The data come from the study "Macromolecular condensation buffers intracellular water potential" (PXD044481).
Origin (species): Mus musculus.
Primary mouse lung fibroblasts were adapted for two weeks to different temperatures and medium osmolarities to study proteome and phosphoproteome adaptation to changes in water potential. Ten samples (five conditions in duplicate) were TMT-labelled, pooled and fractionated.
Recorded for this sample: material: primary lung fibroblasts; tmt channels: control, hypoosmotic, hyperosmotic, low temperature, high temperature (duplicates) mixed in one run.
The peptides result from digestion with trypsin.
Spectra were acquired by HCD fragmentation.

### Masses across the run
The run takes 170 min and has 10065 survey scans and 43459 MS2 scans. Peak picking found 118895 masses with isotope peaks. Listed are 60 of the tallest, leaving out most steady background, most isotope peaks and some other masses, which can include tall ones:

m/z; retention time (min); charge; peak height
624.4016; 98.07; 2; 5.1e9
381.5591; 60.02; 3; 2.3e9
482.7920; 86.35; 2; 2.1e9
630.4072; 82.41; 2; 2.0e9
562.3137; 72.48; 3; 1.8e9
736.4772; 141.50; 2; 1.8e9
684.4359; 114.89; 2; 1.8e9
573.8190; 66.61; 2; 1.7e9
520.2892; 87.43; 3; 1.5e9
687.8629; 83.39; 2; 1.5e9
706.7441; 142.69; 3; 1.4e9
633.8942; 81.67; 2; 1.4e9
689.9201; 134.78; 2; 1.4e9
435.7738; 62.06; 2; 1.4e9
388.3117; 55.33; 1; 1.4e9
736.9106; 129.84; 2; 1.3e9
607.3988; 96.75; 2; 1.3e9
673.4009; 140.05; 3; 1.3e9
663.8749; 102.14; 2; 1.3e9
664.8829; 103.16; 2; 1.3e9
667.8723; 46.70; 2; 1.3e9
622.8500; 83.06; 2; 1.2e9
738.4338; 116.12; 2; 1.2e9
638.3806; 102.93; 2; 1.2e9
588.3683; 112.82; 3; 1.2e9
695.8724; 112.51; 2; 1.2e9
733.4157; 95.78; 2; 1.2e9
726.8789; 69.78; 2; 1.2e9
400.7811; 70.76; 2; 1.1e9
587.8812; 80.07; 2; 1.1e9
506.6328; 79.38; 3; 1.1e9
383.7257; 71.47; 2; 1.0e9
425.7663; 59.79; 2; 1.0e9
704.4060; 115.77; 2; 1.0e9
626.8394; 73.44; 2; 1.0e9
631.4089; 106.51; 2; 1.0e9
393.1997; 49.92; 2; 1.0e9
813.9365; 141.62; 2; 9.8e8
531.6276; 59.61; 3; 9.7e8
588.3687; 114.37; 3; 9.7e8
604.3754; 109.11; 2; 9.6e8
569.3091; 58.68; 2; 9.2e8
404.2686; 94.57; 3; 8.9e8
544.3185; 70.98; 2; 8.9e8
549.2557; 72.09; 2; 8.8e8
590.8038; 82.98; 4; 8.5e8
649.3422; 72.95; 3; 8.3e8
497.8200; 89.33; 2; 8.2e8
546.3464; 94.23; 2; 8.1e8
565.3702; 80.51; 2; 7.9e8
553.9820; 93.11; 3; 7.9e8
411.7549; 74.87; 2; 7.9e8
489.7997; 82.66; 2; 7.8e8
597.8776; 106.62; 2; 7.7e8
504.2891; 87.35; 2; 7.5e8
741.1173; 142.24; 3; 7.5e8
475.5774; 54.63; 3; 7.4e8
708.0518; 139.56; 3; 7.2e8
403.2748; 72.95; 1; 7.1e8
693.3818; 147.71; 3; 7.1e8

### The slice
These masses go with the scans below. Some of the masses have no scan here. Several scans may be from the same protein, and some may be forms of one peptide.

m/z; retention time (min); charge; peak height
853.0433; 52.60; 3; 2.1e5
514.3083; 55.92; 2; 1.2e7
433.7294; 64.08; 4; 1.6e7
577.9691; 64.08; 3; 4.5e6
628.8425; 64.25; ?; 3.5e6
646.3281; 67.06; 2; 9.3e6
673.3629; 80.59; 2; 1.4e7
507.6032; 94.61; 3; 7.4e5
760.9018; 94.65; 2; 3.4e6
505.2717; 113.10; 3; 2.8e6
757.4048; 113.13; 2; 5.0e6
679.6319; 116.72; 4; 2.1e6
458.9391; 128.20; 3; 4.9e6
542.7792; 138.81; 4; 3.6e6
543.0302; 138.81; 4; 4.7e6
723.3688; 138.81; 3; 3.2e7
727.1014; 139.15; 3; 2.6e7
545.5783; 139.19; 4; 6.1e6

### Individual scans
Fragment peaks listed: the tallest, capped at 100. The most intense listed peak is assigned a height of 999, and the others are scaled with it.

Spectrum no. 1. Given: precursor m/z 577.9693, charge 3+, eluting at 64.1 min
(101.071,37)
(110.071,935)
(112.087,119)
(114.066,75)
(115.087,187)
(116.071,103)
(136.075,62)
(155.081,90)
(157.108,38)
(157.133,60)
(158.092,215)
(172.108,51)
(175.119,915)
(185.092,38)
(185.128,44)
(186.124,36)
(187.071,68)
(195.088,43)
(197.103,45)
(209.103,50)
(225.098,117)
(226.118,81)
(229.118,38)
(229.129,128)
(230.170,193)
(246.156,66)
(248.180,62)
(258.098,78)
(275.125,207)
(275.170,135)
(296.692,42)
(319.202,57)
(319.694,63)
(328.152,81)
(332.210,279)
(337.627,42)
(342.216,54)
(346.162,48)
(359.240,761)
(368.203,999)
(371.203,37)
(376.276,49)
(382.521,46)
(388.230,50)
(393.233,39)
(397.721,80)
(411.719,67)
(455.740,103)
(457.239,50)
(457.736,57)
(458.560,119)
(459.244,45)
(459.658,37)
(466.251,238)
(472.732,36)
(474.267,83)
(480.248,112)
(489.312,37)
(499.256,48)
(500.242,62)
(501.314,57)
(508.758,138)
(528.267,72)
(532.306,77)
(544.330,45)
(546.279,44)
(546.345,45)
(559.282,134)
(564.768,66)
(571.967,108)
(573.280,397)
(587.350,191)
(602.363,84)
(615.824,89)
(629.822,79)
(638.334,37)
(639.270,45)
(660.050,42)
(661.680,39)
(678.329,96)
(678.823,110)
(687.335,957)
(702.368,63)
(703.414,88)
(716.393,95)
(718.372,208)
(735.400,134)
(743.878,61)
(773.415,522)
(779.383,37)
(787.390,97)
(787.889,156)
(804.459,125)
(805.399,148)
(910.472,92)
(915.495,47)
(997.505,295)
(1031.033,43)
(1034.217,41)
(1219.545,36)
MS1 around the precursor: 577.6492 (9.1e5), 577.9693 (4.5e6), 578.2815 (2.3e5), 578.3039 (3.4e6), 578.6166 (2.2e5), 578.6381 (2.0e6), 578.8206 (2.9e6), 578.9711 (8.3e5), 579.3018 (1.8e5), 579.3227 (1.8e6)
Peak identities: 110.071 -> immonium H, 112.087 -> immonium R-NH3, 136.075 -> immonium Y, 157.108 -> y1-H2O, 157.133 -> int(LA-CO), 158.092 -> y1-NH3, 175.119 -> y1, 185.128 -> int(LA), 187.071 -> int(AD), 195.088 -> int(HG), 197.103 -> int(SH-CO), 225.098 -> int(SH), 229.118 -> int(LD), 229.129 -> y2-NH3, 230.170 -> whole tag, 246.156 -> y2, 275.170 -> b2²⁺, 342.216 -> y3-NH3, 359.240 -> y3, 368.203 -> b4²⁺, 393.233 -> b1, 411.719 -> b5²⁺, 455.740 -> y8²⁺, 457.239 -> y4-NH3, 474.267 -> y4, 480.248 -> b6²⁺, 499.256 -> y9²⁺, 500.242 -> b7-NH3²⁺, 508.758 -> b7²⁺, 532.306 -> b2-NH3, 564.768 -> b8-NH3²⁺, 571.967 -> prec-H2O³⁺, 573.280 -> b8²⁺, 587.350 -> y5, 602.363 -> b3-H2O, 629.822 -> b9²⁺, 678.329 -> b10-H2O²⁺, 678.823 -> b10-NH3²⁺, 687.335 -> b10²⁺, 716.393 -> y6, 718.372 -> b4-NH3, 735.400 -> b4, 743.878 -> b11²⁺, 773.415 -> y7, 805.399 -> b5-NH3, 910.472 -> y8, 997.505 -> y9
Proposed peptide: [TMT6plex]-YRADSHGELDLAR
Match probability: 99%

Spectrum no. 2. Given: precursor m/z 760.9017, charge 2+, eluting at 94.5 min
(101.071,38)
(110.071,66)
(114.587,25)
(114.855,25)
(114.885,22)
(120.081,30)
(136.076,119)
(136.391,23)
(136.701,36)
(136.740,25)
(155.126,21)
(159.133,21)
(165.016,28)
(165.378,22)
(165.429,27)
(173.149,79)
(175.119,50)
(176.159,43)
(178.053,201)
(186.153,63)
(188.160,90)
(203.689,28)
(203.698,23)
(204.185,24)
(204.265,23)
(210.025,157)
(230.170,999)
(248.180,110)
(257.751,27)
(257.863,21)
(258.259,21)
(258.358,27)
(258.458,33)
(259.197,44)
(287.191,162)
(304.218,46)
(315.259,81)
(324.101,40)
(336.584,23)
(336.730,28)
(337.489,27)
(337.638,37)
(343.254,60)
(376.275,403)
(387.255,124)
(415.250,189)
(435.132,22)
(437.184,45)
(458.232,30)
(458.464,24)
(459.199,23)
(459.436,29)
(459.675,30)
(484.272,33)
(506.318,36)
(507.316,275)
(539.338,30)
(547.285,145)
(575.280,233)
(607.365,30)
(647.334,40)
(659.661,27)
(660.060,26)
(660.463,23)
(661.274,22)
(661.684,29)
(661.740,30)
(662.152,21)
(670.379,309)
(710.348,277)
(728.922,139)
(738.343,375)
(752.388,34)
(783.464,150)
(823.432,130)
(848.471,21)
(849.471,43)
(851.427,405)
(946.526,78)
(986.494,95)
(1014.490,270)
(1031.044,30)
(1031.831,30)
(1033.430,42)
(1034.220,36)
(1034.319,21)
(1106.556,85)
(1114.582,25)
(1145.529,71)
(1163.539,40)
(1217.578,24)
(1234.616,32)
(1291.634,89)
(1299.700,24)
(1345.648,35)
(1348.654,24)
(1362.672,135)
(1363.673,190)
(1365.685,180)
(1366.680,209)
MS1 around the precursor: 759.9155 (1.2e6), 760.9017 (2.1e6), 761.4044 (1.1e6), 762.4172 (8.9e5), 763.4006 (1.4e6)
Peak identities: 101.071 -> immonium Q, 136.076 -> immonium Y, 230.170 -> whole tag, 259.197 -> a1, 287.191 -> b1, 324.101 -> int(C[Carbamidomethyl]Y), 376.275 -> y1, 387.255 -> a2, 415.250 -> b2, 437.184 -> int(C[Carbamidomethyl]YL), 507.316 -> y2, 547.285 -> a3, 575.280 -> b3, 670.379 -> y3, 710.348 -> a4, 738.343 -> b4, 752.388 -> prec-NH3²⁺, 783.464 -> y4, 823.432 -> a5, 851.427 -> b5, 946.526 -> y5, 986.494 -> a6, 1014.490 -> b6, 1106.556 -> y6, 1145.529 -> b7, 1217.578 -> y7-NH3, 1234.616 -> y7
Proposed peptide: [TMT6plex]-GQC[Carbamidomethyl]YLYMK[TMT6plex]
Match probability: 99%

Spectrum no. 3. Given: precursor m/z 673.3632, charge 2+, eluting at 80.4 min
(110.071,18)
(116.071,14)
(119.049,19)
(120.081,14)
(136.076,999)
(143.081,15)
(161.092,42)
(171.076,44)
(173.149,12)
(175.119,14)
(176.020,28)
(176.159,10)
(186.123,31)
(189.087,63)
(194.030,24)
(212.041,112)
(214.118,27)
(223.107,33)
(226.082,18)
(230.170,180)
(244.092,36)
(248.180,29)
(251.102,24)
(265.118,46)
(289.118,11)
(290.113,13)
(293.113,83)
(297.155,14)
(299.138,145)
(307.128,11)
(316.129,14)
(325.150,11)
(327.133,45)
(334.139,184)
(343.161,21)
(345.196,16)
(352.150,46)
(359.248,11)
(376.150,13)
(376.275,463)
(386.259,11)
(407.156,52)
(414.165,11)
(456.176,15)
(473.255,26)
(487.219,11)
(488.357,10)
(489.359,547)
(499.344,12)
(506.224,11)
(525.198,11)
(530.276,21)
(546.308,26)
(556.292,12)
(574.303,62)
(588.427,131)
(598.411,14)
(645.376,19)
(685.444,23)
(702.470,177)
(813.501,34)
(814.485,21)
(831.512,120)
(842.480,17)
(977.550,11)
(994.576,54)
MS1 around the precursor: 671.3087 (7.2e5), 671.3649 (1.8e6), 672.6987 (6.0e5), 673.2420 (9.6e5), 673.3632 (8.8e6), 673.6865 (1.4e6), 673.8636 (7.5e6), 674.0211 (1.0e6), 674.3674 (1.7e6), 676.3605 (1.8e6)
Peak identities: 136.076 -> immonium Y, 161.092 -> a2, 171.076 -> b2-H2O, 186.123 -> int(NV-CO), 189.087 -> b2, 214.118 -> int(NV), 223.107 -> int(SY-CO), 226.082 -> int(EN-H2O), 230.170 -> whole tag, 244.092 -> int(EN), 251.102 -> int(SY), 265.118 -> int(YE-CO), 293.113 -> int(YE), 299.138 -> int(YY-CO), 325.150 -> int(ENV-H2O), 327.133 -> int(YY), 334.139 -> b3-H2O, 343.161 -> int(ENV), 352.150 -> b3, 359.248 -> y1-NH3, 376.275 -> y1, 407.156 -> int(YEN), 414.165 -> int(SYY), 456.176 -> int(YYE), 489.359 -> y2, 506.224 -> int(YENV), 588.427 -> y3, 685.444 -> y4-NH3, 702.470 -> y4, 813.501 -> y5-H2O, 814.485 -> y5-NH3, 831.512 -> y5, 977.550 -> y6-NH3, 994.576 -> y6
Proposed peptide: TSYYENVIK[TMT6plex]
Match probability: 99%

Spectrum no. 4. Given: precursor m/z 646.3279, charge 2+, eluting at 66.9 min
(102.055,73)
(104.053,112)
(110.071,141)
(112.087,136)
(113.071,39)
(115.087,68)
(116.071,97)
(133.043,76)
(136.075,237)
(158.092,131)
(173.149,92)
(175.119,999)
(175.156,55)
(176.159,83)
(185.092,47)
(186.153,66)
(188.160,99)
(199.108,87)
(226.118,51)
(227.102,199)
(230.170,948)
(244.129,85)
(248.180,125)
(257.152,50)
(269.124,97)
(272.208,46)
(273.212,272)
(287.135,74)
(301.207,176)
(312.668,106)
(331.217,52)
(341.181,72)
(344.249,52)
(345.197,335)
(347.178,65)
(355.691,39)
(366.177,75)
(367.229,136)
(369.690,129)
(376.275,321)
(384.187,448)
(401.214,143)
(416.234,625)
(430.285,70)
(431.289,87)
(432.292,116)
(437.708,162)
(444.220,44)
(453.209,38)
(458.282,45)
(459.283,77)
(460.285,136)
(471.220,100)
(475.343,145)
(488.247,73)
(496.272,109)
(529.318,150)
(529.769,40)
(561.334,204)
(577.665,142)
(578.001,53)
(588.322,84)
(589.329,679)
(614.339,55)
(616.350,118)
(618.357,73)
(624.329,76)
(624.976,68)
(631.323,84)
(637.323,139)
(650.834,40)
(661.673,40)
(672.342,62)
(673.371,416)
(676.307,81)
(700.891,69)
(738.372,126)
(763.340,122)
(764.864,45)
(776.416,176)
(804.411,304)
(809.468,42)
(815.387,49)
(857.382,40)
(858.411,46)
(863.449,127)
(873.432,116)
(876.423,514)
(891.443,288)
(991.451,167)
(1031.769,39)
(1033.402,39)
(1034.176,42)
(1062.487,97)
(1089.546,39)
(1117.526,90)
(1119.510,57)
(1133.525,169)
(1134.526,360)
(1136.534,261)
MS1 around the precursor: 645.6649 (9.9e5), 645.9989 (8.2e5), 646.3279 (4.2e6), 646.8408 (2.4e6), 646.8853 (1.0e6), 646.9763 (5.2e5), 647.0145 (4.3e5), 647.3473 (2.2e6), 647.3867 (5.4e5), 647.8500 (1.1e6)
Peak identities: 102.055 -> immonium E, 104.053 -> immonium M, 112.087 -> immonium R-NH3, 158.092 -> y1-NH3, 175.119 -> y1, 230.170 -> whole tag, 273.212 -> a1, 287.135 -> y2-NH3, 301.207 -> b1, 384.187 -> y3-NH3, 401.214 -> y3, 416.234 -> b2, 471.220 -> y4-NH3, 488.247 -> y4, 529.318 -> b3, 616.350 -> b4, 637.323 -> prec-H2O²⁺, 673.371 -> b5, 676.307 -> y6, 763.340 -> y7, 776.416 -> a6, 804.411 -> b6, 858.411 -> y8-H2O, 863.449 -> a7, 873.432 -> b7-H2O, 876.423 -> y8, 891.443 -> b7, 991.451 -> y9
Proposed peptide: [TMT6plex]-ADLSGMSPER
Match probability: 99%

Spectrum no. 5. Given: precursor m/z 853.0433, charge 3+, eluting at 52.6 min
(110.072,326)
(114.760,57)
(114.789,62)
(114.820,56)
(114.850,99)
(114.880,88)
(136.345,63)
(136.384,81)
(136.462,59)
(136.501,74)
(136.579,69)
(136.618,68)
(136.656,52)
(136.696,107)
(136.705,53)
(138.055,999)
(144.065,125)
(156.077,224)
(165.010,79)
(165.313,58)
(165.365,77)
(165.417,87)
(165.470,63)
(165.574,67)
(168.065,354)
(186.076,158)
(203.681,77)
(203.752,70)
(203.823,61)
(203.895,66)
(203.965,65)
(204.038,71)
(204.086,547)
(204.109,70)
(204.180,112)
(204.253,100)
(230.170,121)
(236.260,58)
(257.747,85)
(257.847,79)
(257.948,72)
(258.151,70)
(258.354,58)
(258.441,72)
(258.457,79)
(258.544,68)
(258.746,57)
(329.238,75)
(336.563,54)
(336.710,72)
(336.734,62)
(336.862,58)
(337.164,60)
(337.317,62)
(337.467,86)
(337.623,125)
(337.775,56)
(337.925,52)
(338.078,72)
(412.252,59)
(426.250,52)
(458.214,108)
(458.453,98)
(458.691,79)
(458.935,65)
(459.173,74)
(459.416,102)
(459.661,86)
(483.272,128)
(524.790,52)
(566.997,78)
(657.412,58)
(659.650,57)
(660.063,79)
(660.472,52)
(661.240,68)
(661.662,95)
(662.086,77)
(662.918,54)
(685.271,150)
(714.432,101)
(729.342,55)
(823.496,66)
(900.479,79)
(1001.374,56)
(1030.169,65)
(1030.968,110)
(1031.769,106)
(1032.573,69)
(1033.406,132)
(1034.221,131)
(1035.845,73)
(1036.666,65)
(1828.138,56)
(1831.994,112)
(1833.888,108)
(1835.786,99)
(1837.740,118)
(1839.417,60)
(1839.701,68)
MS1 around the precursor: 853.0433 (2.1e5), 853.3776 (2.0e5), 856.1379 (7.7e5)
Peak identities: 110.072 -> immonium H, 156.077 -> y1, 230.170 -> whole tag, 329.238 -> b1, 426.250 -> b6²⁺, 483.272 -> b7²⁺, 657.412 -> b4, 685.271 -> y6, 714.432 -> b5, 729.342 -> b11²⁺, 1001.374 -> y9
Proposed peptide: [TMT6plex]-VQVTGHNM[Oxidation]GC[Carbamidomethyl]QVSDNPC[Carbamidomethyl]GNTH
Match probability: 90%

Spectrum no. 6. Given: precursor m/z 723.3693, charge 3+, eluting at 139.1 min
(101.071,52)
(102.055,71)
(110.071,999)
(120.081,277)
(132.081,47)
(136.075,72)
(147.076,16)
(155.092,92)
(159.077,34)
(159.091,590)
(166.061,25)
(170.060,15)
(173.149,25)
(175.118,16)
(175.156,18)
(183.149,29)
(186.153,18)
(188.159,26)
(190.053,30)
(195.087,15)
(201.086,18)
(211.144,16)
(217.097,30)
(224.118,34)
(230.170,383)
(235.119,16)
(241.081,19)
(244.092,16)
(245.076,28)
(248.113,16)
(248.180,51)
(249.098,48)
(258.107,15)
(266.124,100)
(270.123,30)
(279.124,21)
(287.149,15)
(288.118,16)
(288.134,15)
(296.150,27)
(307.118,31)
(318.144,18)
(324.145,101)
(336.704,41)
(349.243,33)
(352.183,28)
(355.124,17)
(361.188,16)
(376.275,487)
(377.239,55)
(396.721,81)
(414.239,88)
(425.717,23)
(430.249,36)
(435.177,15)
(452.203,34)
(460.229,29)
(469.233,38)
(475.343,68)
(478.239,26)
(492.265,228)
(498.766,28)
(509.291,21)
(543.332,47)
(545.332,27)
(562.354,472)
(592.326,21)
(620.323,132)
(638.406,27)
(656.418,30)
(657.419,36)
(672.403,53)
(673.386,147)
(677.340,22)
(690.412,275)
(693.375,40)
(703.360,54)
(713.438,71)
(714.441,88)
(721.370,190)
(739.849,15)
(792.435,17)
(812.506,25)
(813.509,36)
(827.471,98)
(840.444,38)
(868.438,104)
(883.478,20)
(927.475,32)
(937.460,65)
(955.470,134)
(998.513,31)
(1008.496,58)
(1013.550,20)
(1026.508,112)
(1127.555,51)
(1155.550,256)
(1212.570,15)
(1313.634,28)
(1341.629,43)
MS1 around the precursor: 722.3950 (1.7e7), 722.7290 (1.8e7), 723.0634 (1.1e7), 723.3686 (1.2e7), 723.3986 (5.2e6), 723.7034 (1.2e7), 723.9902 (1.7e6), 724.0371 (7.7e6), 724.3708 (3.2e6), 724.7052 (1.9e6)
Peak identities: 101.071 -> immonium Q, 102.055 -> immonium E, 110.071 -> immonium H, 120.081 -> immonium F, 159.077 -> int(SA), 159.091 -> immonium W, 201.086 -> int(AE), 230.170 -> whole tag, 244.092 -> int(DQ), 266.124 -> int(HQ), 288.118 -> int(SAE), 296.150 -> int(WH-CO), 324.145 -> int(WH), 349.243 -> a1, 376.275 -> y1, 377.239 -> b1, 414.239 -> y4²⁺, 452.203 -> int(WHQ), 492.265 -> b2, 498.766 -> y5-NH3²⁺, 545.332 -> y2-NH3, 562.354 -> y2, 592.326 -> a3, 620.323 -> b3, 672.403 -> y3-H2O, 673.386 -> y3-NH3, 690.412 -> y3, 693.375 -> a4, 703.360 -> b4-H2O, 721.370 -> b4, 739.849 -> b10²⁺, 827.471 -> y4, 840.444 -> a5, 868.438 -> b5, 927.475 -> a6, 937.460 -> b6-H2O, 955.470 -> b6, 998.513 -> a7, 1008.496 -> b7-H2O, 1013.550 -> y5, 1026.508 -> b7, 1127.555 -> a8, 1155.550 -> b8, 1313.634 -> a9, 1341.629 -> b9
Proposed peptide: [TMT6plex]-FDQTFSAEWHQWK[TMT6plex]
Match probability: 99%
Likely also present: [TMT6plex]-EALLGVQEDVDEYVK[TMT6plex]/3 at m/z 722.40, with 430.249 -> b2, 475.343 -> y2, 543.332 -> b3, 638.406 -> y3, 656.418 -> b4, 713.438 -> b5, 812.506 -> b6

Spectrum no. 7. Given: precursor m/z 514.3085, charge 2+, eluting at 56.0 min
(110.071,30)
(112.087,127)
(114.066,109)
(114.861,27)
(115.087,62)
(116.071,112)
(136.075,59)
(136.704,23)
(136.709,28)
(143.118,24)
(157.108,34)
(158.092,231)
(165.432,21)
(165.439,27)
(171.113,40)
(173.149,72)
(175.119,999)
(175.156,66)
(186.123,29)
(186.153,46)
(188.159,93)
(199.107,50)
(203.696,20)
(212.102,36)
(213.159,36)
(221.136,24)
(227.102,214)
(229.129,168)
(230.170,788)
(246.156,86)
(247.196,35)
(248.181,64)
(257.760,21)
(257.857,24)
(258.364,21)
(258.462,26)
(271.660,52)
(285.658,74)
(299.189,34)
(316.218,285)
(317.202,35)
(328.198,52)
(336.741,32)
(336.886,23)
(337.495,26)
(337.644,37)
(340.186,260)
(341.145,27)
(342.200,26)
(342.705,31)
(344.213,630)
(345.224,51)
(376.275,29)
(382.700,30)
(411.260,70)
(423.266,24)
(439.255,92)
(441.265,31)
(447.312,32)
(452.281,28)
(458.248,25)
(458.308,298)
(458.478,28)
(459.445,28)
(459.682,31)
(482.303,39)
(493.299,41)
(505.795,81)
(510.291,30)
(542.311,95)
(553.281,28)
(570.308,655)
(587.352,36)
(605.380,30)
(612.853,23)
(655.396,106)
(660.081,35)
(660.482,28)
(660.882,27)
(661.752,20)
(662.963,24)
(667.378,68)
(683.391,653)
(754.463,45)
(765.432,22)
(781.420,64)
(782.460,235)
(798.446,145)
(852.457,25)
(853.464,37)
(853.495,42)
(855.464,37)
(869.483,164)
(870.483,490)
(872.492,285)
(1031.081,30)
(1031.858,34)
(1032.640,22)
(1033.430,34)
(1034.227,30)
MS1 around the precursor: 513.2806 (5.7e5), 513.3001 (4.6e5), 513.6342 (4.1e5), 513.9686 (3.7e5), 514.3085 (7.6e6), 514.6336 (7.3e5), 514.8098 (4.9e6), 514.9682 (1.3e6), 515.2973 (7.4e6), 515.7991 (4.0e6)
Peak identities: 112.087 -> immonium R-NH3, 143.118 -> int(VA-CO), 157.108 -> y1-H2O, 158.092 -> y1-NH3, 171.113 -> int(VA), 175.119 -> y1, 199.107 -> int(PE-CO), 213.159 -> int(LV), 227.102 -> int(PE), 229.129 -> y2-NH3, 230.170 -> whole tag, 246.156 -> y2, 316.218 -> a1, 328.198 -> y3-NH3, 340.186 -> int(PEL), 342.200 -> int(ELV), 342.705 -> y6²⁺, 344.213 -> b1, 345.224 -> y3, 439.255 -> int(PELV), 441.265 -> b2, 458.308 -> y4, 505.795 -> prec-NH3²⁺, 510.291 -> int(PELVA), 542.311 -> a3, 553.281 -> b3-NH3, 570.308 -> b3, 587.352 -> y5, 655.396 -> a4, 667.378 -> y6-NH3, 683.391 -> b4, 754.463 -> a5, 765.432 -> b5-NH3, 782.460 -> b5, 853.495 -> b6
Proposed peptide: [TMT6plex]-NPELVAR
Match probability: 50%
Next best: [TMT6plex]-NPEIVAR (50%)
These differ only by I and L, which have the same mass.

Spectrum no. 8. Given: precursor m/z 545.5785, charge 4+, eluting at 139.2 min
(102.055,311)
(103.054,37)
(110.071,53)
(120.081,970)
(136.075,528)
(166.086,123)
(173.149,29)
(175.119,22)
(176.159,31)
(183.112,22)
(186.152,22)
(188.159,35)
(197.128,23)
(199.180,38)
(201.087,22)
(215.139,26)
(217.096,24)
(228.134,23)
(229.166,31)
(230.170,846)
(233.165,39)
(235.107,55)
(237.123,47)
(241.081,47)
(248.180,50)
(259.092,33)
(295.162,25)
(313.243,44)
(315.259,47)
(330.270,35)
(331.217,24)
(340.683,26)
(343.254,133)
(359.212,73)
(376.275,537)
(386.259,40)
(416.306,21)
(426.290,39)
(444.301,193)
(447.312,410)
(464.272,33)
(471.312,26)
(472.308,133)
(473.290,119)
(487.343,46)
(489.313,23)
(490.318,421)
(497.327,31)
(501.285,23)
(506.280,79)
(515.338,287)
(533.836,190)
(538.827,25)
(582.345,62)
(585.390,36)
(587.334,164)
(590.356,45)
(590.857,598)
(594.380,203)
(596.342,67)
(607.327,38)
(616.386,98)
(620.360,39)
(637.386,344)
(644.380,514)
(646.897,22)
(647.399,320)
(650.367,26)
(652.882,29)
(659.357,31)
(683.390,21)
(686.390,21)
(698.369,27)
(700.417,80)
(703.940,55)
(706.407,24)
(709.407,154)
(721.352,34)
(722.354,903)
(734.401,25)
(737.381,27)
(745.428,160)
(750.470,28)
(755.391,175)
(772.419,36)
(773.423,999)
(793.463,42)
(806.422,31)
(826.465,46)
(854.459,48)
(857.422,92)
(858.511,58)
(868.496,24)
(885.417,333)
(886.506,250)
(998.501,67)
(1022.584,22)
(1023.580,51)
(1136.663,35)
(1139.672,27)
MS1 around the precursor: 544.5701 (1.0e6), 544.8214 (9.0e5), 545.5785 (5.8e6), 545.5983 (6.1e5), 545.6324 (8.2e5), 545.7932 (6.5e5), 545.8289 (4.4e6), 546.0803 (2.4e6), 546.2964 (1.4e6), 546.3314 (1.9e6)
Peak identities: 102.055 -> immonium E, 120.081 -> immonium F, 201.087 -> int(AE), 228.134 -> int(LN), 230.170 -> whole tag, 241.081 -> int(EE-H2O), 259.092 -> int(EE), 315.259 -> a1, 343.254 -> b1, 376.275 -> y1, 416.306 -> a2, 426.290 -> b2-H2O, 444.301 -> b2, 447.312 -> y2, 472.308 -> int(NK[TMT6plex]), 473.290 -> int(K[TMT6plex]D), 487.343 -> a3, 497.327 -> b3-H2O, 515.338 -> b3, 533.836 -> y5²⁺, 582.345 -> y6-NH3²⁺, 585.390 -> int(LNK[TMT6plex]), 587.334 -> int(NK[TMT6plex]D), 590.857 -> y6²⁺, 594.380 -> y3, 616.386 -> a4, 620.360 -> int(K[TMT6plex]DF), 644.380 -> b4, 647.399 -> y7²⁺, 700.417 -> int(LNK[TMT6plex]D), 703.940 -> y8²⁺, 709.407 -> y4, 734.401 -> int(NK[TMT6plex]DF), 745.428 -> a5, 773.423 -> b5, 793.463 -> b10²⁺, 858.511 -> a6, 868.496 -> y11²⁺, 886.506 -> b6
Proposed peptide: [TMT6plex]-LTAEELLNK[TMT6plex]DFAK[TMT6plex]
Match probability: 99%

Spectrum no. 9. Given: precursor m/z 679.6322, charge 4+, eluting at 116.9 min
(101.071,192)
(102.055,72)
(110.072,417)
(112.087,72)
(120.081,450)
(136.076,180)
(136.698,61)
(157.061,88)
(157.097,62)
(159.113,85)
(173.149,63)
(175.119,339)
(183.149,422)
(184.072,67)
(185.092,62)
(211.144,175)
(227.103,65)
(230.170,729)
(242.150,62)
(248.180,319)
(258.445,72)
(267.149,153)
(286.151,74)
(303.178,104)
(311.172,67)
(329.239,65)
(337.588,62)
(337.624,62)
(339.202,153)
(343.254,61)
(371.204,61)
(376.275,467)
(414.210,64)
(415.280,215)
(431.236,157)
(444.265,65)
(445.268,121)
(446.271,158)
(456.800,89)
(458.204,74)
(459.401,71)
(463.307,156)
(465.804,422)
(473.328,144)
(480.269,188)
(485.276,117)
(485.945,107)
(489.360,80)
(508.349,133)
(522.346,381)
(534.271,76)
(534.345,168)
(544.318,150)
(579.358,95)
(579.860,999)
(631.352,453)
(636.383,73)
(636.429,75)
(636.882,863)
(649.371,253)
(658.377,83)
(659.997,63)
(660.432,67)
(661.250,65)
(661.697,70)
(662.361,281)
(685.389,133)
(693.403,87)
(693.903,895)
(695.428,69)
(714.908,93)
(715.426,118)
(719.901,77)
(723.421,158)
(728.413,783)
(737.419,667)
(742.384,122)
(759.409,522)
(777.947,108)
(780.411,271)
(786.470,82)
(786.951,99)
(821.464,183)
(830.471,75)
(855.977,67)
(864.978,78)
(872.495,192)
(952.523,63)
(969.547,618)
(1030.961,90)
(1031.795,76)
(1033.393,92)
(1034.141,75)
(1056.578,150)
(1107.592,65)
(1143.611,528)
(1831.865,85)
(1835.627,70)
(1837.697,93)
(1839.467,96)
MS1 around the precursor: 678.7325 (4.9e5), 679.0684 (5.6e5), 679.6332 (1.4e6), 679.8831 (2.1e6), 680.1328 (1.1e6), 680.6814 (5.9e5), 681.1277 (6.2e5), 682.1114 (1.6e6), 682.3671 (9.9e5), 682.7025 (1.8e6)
Peak identities: 101.071 -> immonium Q, 102.055 -> immonium E, 112.087 -> immonium R-NH3, 157.097 -> int(SP-CO), 175.119 -> y1, 183.149 -> int(PL-CO), 185.092 -> int(SP), 211.144 -> int(PL), 230.170 -> whole tag, 242.150 -> int(LQ), 286.151 -> y2-NH3, 303.178 -> y2, 339.202 -> int(PLQ), 343.254 -> b1, 371.204 -> y6-H2O²⁺, 414.210 -> y3-NH3, 415.280 -> b3²⁺, 431.236 -> y3, 456.800 -> b4-H2O²⁺, 465.804 -> b4²⁺, 485.276 -> y8²⁺, 522.346 -> b5²⁺, 544.318 -> y4, 579.860 -> b6²⁺, 631.352 -> y5, 636.882 -> b7²⁺, 685.389 -> b8-NH3²⁺, 693.903 -> b8²⁺, 728.413 -> b9-H2O²⁺, 737.419 -> b9²⁺, 742.384 -> y6-NH3, 759.409 -> y6, 777.947 -> b10-H2O²⁺, 786.951 -> b10²⁺, 821.464 -> b11-H2O²⁺, 830.471 -> b11²⁺, 864.978 -> b12-H2O²⁺, 872.495 -> y7, 952.523 -> y8-NH3, 969.547 -> y8, 1056.578 -> y9, 1143.611 -> y10
Proposed peptide: [TMT6plex]-LK[TMT6plex]ETIDNNSVSSPLQSLQQR
Match probability: 99%

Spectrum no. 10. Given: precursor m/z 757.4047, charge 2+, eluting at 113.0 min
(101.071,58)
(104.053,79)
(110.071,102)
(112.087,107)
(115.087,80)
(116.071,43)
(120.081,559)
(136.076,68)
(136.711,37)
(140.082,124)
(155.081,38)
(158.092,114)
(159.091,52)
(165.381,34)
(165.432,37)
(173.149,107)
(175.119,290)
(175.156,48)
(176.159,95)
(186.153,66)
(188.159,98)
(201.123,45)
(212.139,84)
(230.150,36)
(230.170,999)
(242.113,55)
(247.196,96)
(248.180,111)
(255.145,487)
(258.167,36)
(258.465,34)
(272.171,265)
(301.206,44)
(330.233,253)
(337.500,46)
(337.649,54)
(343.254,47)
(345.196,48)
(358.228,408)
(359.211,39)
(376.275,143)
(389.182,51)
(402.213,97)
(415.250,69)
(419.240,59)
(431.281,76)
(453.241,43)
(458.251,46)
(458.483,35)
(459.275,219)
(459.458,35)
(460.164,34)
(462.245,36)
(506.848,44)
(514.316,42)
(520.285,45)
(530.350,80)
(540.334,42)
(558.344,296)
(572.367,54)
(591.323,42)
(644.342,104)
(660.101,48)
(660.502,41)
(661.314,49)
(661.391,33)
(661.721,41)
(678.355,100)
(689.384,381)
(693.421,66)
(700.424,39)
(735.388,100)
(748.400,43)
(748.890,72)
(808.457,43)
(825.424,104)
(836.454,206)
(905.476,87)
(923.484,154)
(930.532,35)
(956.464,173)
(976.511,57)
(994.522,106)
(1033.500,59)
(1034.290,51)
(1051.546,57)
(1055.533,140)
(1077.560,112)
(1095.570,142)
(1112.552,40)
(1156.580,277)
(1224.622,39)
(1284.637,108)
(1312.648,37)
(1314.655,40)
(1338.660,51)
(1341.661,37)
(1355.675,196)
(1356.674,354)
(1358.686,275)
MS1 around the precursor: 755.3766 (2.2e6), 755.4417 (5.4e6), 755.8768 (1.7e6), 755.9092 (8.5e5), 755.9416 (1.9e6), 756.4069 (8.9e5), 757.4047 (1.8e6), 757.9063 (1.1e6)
Peak identities: 101.071 -> immonium Q, 104.053 -> immonium M, 112.087 -> immonium R-NH3, 120.081 -> immonium F, 158.092 -> y1-NH3, 175.119 -> y1, 201.123 -> int(TV), 230.170 -> whole tag, 255.145 -> y2-NH3, 272.171 -> y2, 330.233 -> a1, 358.228 -> b1, 402.213 -> y3-NH3, 419.240 -> y3, 431.281 -> a2, 459.275 -> b2, 520.285 -> y4, 530.350 -> a3, 540.334 -> b3-H2O, 558.344 -> b3, 591.323 -> y5, 661.391 -> a4, 678.355 -> y6, 689.384 -> b4, 748.400 -> prec-H2O²⁺, 748.890 -> prec-NH3²⁺, 808.457 -> a5, 825.424 -> y7, 836.454 -> b5, 905.476 -> b6-H2O, 923.484 -> b6, 956.464 -> y8, 976.511 -> b7-H2O, 994.522 -> b7, 1055.533 -> y9, 1077.560 -> b8-H2O, 1095.570 -> b8, 1156.580 -> y10, 1224.622 -> b9-H2O
Proposed peptide: [TMT6plex]-QTVMFSATFPR
Match probability: 99%

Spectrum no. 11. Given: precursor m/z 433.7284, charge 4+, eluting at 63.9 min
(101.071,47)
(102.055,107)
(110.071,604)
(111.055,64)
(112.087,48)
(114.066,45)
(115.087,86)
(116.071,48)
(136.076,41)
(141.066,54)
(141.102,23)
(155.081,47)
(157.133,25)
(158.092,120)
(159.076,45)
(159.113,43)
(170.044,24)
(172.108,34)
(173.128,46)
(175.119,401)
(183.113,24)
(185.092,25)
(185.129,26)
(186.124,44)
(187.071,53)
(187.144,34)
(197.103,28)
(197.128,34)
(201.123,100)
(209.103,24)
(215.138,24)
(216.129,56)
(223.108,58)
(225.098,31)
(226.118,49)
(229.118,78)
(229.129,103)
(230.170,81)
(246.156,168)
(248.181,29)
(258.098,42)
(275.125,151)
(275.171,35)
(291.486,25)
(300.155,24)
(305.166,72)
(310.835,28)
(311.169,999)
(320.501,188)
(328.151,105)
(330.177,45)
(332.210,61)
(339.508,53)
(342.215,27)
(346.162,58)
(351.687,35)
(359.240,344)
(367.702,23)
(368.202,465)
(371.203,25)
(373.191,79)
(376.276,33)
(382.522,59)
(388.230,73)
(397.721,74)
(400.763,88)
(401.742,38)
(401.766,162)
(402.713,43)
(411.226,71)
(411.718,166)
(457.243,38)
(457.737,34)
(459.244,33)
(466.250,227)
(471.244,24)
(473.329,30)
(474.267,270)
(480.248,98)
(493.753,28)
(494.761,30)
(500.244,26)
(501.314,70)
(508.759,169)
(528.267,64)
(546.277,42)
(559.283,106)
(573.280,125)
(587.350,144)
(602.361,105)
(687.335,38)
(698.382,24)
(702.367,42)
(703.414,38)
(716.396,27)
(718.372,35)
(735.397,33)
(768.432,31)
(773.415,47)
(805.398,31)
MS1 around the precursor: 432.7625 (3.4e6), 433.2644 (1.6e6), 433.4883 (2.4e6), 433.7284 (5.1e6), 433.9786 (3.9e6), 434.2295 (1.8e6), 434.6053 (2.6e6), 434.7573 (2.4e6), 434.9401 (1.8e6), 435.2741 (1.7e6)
Same neutral mass as scan 1, in a different charge state and at about the same time. Shared peaks include that scan's b10²⁺, y1, y2, y3, y4, y5, y6 and y7.
Peak identities: 102.055 -> immonium E, 110.071 -> immonium H, 112.087 -> immonium R-NH3, 136.076 -> immonium Y, 157.133 -> int(LA-CO), 158.092 -> y1-NH3, 159.076 -> int(AD-CO), 175.119 -> y1, 185.129 -> int(LA), 187.071 -> int(AD), 197.103 -> int(SH-CO), 201.123 -> int(LD-CO), 225.098 -> int(SH), 229.118 -> int(LD), 229.129 -> y2-NH3, 230.170 -> whole tag, 246.156 -> y2, 275.171 -> b2²⁺, 300.155 -> int(GEL), 320.501 -> b6³⁺, 339.508 -> b7³⁺, 342.215 -> y3-NH3, 359.240 -> y3, 368.202 -> b4²⁺, 382.522 -> b8³⁺, 402.713 -> b5-H2O²⁺, 411.718 -> b5²⁺, 457.243 -> y4-NH3, 471.244 -> b6-H2O²⁺, 474.267 -> y4, 480.248 -> b6²⁺, 500.244 -> b7-NH3²⁺, 508.759 -> b7²⁺, 573.280 -> b8²⁺, 587.350 -> y5, 602.361 -> b3-H2O, 687.335 -> b10²⁺, 698.382 -> y6-H2O, 716.396 -> y6, 718.372 -> b4-NH3, 735.397 -> b4, 773.415 -> y7, 805.398 -> b5-NH3
Proposed peptide: [TMT6plex]-YRADSHGELDLAR
Match probability: 99%

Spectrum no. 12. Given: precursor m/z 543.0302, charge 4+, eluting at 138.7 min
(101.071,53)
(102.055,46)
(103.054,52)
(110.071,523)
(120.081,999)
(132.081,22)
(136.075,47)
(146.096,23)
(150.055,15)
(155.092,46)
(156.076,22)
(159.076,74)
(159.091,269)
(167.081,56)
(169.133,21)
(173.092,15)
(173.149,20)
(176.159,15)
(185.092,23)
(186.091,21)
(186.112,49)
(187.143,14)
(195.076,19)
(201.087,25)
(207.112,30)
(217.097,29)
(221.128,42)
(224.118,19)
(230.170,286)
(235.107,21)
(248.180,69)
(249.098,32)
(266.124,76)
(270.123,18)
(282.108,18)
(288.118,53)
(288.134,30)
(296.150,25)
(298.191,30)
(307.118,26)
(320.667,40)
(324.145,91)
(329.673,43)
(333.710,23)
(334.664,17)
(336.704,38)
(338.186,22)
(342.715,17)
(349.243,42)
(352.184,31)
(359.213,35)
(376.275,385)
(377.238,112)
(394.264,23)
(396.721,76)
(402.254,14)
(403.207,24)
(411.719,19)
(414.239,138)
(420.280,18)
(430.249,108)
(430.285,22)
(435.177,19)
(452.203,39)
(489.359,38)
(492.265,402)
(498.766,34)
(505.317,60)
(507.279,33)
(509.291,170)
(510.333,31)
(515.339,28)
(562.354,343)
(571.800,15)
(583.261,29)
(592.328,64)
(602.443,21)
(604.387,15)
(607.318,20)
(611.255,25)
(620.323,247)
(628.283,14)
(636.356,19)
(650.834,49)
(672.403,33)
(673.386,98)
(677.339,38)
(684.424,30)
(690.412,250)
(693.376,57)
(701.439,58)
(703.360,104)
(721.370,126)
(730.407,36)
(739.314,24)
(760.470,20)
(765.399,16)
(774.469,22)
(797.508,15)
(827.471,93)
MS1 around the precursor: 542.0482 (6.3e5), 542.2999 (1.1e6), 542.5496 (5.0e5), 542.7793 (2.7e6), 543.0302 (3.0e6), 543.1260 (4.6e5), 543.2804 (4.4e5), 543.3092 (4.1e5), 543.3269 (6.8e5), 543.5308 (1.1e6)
Peak identities: 101.071 -> immonium Q, 102.055 -> immonium E, 110.071 -> immonium H, 120.081 -> immonium F, 159.076 -> int(SA), 159.091 -> immonium W, 173.092 -> int(AE-CO), 201.087 -> int(AE), 207.112 -> int(FS-CO), 217.097 -> int(FS-H2O), 230.170 -> whole tag, 235.107 -> int(FS), 266.124 -> int(HQ), 288.118 -> int(SAE), 296.150 -> int(WH-CO), 324.145 -> int(WH), 349.243 -> a1, 376.275 -> y1, 377.238 -> b1, 414.239 -> y4²⁺, 452.203 -> int(WHQ), 492.265 -> b2, 498.766 -> y5-NH3²⁺, 507.279 -> y5²⁺, 562.354 -> y2, 571.800 -> y6²⁺, 592.328 -> a3, 607.318 -> y7²⁺, 620.323 -> b3, 650.834 -> y8²⁺, 672.403 -> y3-H2O, 673.386 -> y3-NH3, 690.412 -> y3, 693.376 -> a4, 703.360 -> b4-H2O, 721.370 -> b4, 827.471 -> y4
Proposed peptide: [TMT6plex]-FDQTFSAEWHQWK[TMT6plex] via the M+1 peak
Match probability: 99%

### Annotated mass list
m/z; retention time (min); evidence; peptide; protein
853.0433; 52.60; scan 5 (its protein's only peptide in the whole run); [TMT6plex]-VQVTGHNM[Oxidation]GC[Carbamidomethyl]QVSDNPC[Carbamidomethyl]GNTH; Sgcb (rests on one peptide)
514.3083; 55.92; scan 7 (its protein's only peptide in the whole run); [TMT6plex]-NPELVAR (I or L uncertain); Mrpl9 (or a close relative) (rests on one peptide)
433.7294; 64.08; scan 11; [TMT6plex]-YRADSHGELDLAR; Acot1 (or a close relative)
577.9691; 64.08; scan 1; [TMT6plex]-YRADSHGELDLAR; Acot1 (or a close relative)
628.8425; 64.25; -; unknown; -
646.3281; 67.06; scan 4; [TMT6plex]-ADLSGMSPER; Serpinb9
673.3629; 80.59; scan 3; TSYYENVIK[TMT6plex]; Yars1
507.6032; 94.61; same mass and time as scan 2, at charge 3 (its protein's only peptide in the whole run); [TMT6plex]-GQC[Carbamidomethyl]YLYMK[TMT6plex]; Mak16 (rests on one peptide)
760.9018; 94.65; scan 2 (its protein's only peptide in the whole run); [TMT6plex]-GQC[Carbamidomethyl]YLYMK[TMT6plex]; Mak16 (rests on one peptide)
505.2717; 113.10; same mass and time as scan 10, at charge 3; [TMT6plex]-QTVMFSATFPR; Ddx46
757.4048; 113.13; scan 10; [TMT6plex]-QTVMFSATFPR; Ddx46
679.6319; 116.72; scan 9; [TMT6plex]-LK[TMT6plex]ETIDNNSVSSPLQSLQQR; Eif3e
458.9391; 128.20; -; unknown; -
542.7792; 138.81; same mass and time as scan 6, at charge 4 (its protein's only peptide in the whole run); [TMT6plex]-FDQTFSAEWHQWK[TMT6plex]; Ctsl (rests on one peptide)
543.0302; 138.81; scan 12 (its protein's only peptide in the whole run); [TMT6plex]-FDQTFSAEWHQWK[TMT6plex] via the M+1 peak; Ctsl (rests on one peptide)
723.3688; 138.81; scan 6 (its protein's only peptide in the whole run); [TMT6plex]-FDQTFSAEWHQWK[TMT6plex]; Ctsl (rests on one peptide)
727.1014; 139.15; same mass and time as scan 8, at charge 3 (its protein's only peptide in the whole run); [TMT6plex]-LTAEELLNK[TMT6plex]DFAK[TMT6plex]; Aak1 (rests on one peptide)
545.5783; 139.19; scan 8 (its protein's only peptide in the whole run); [TMT6plex]-LTAEELLNK[TMT6plex]DFAK[TMT6plex]; Aak1 (rests on one peptide)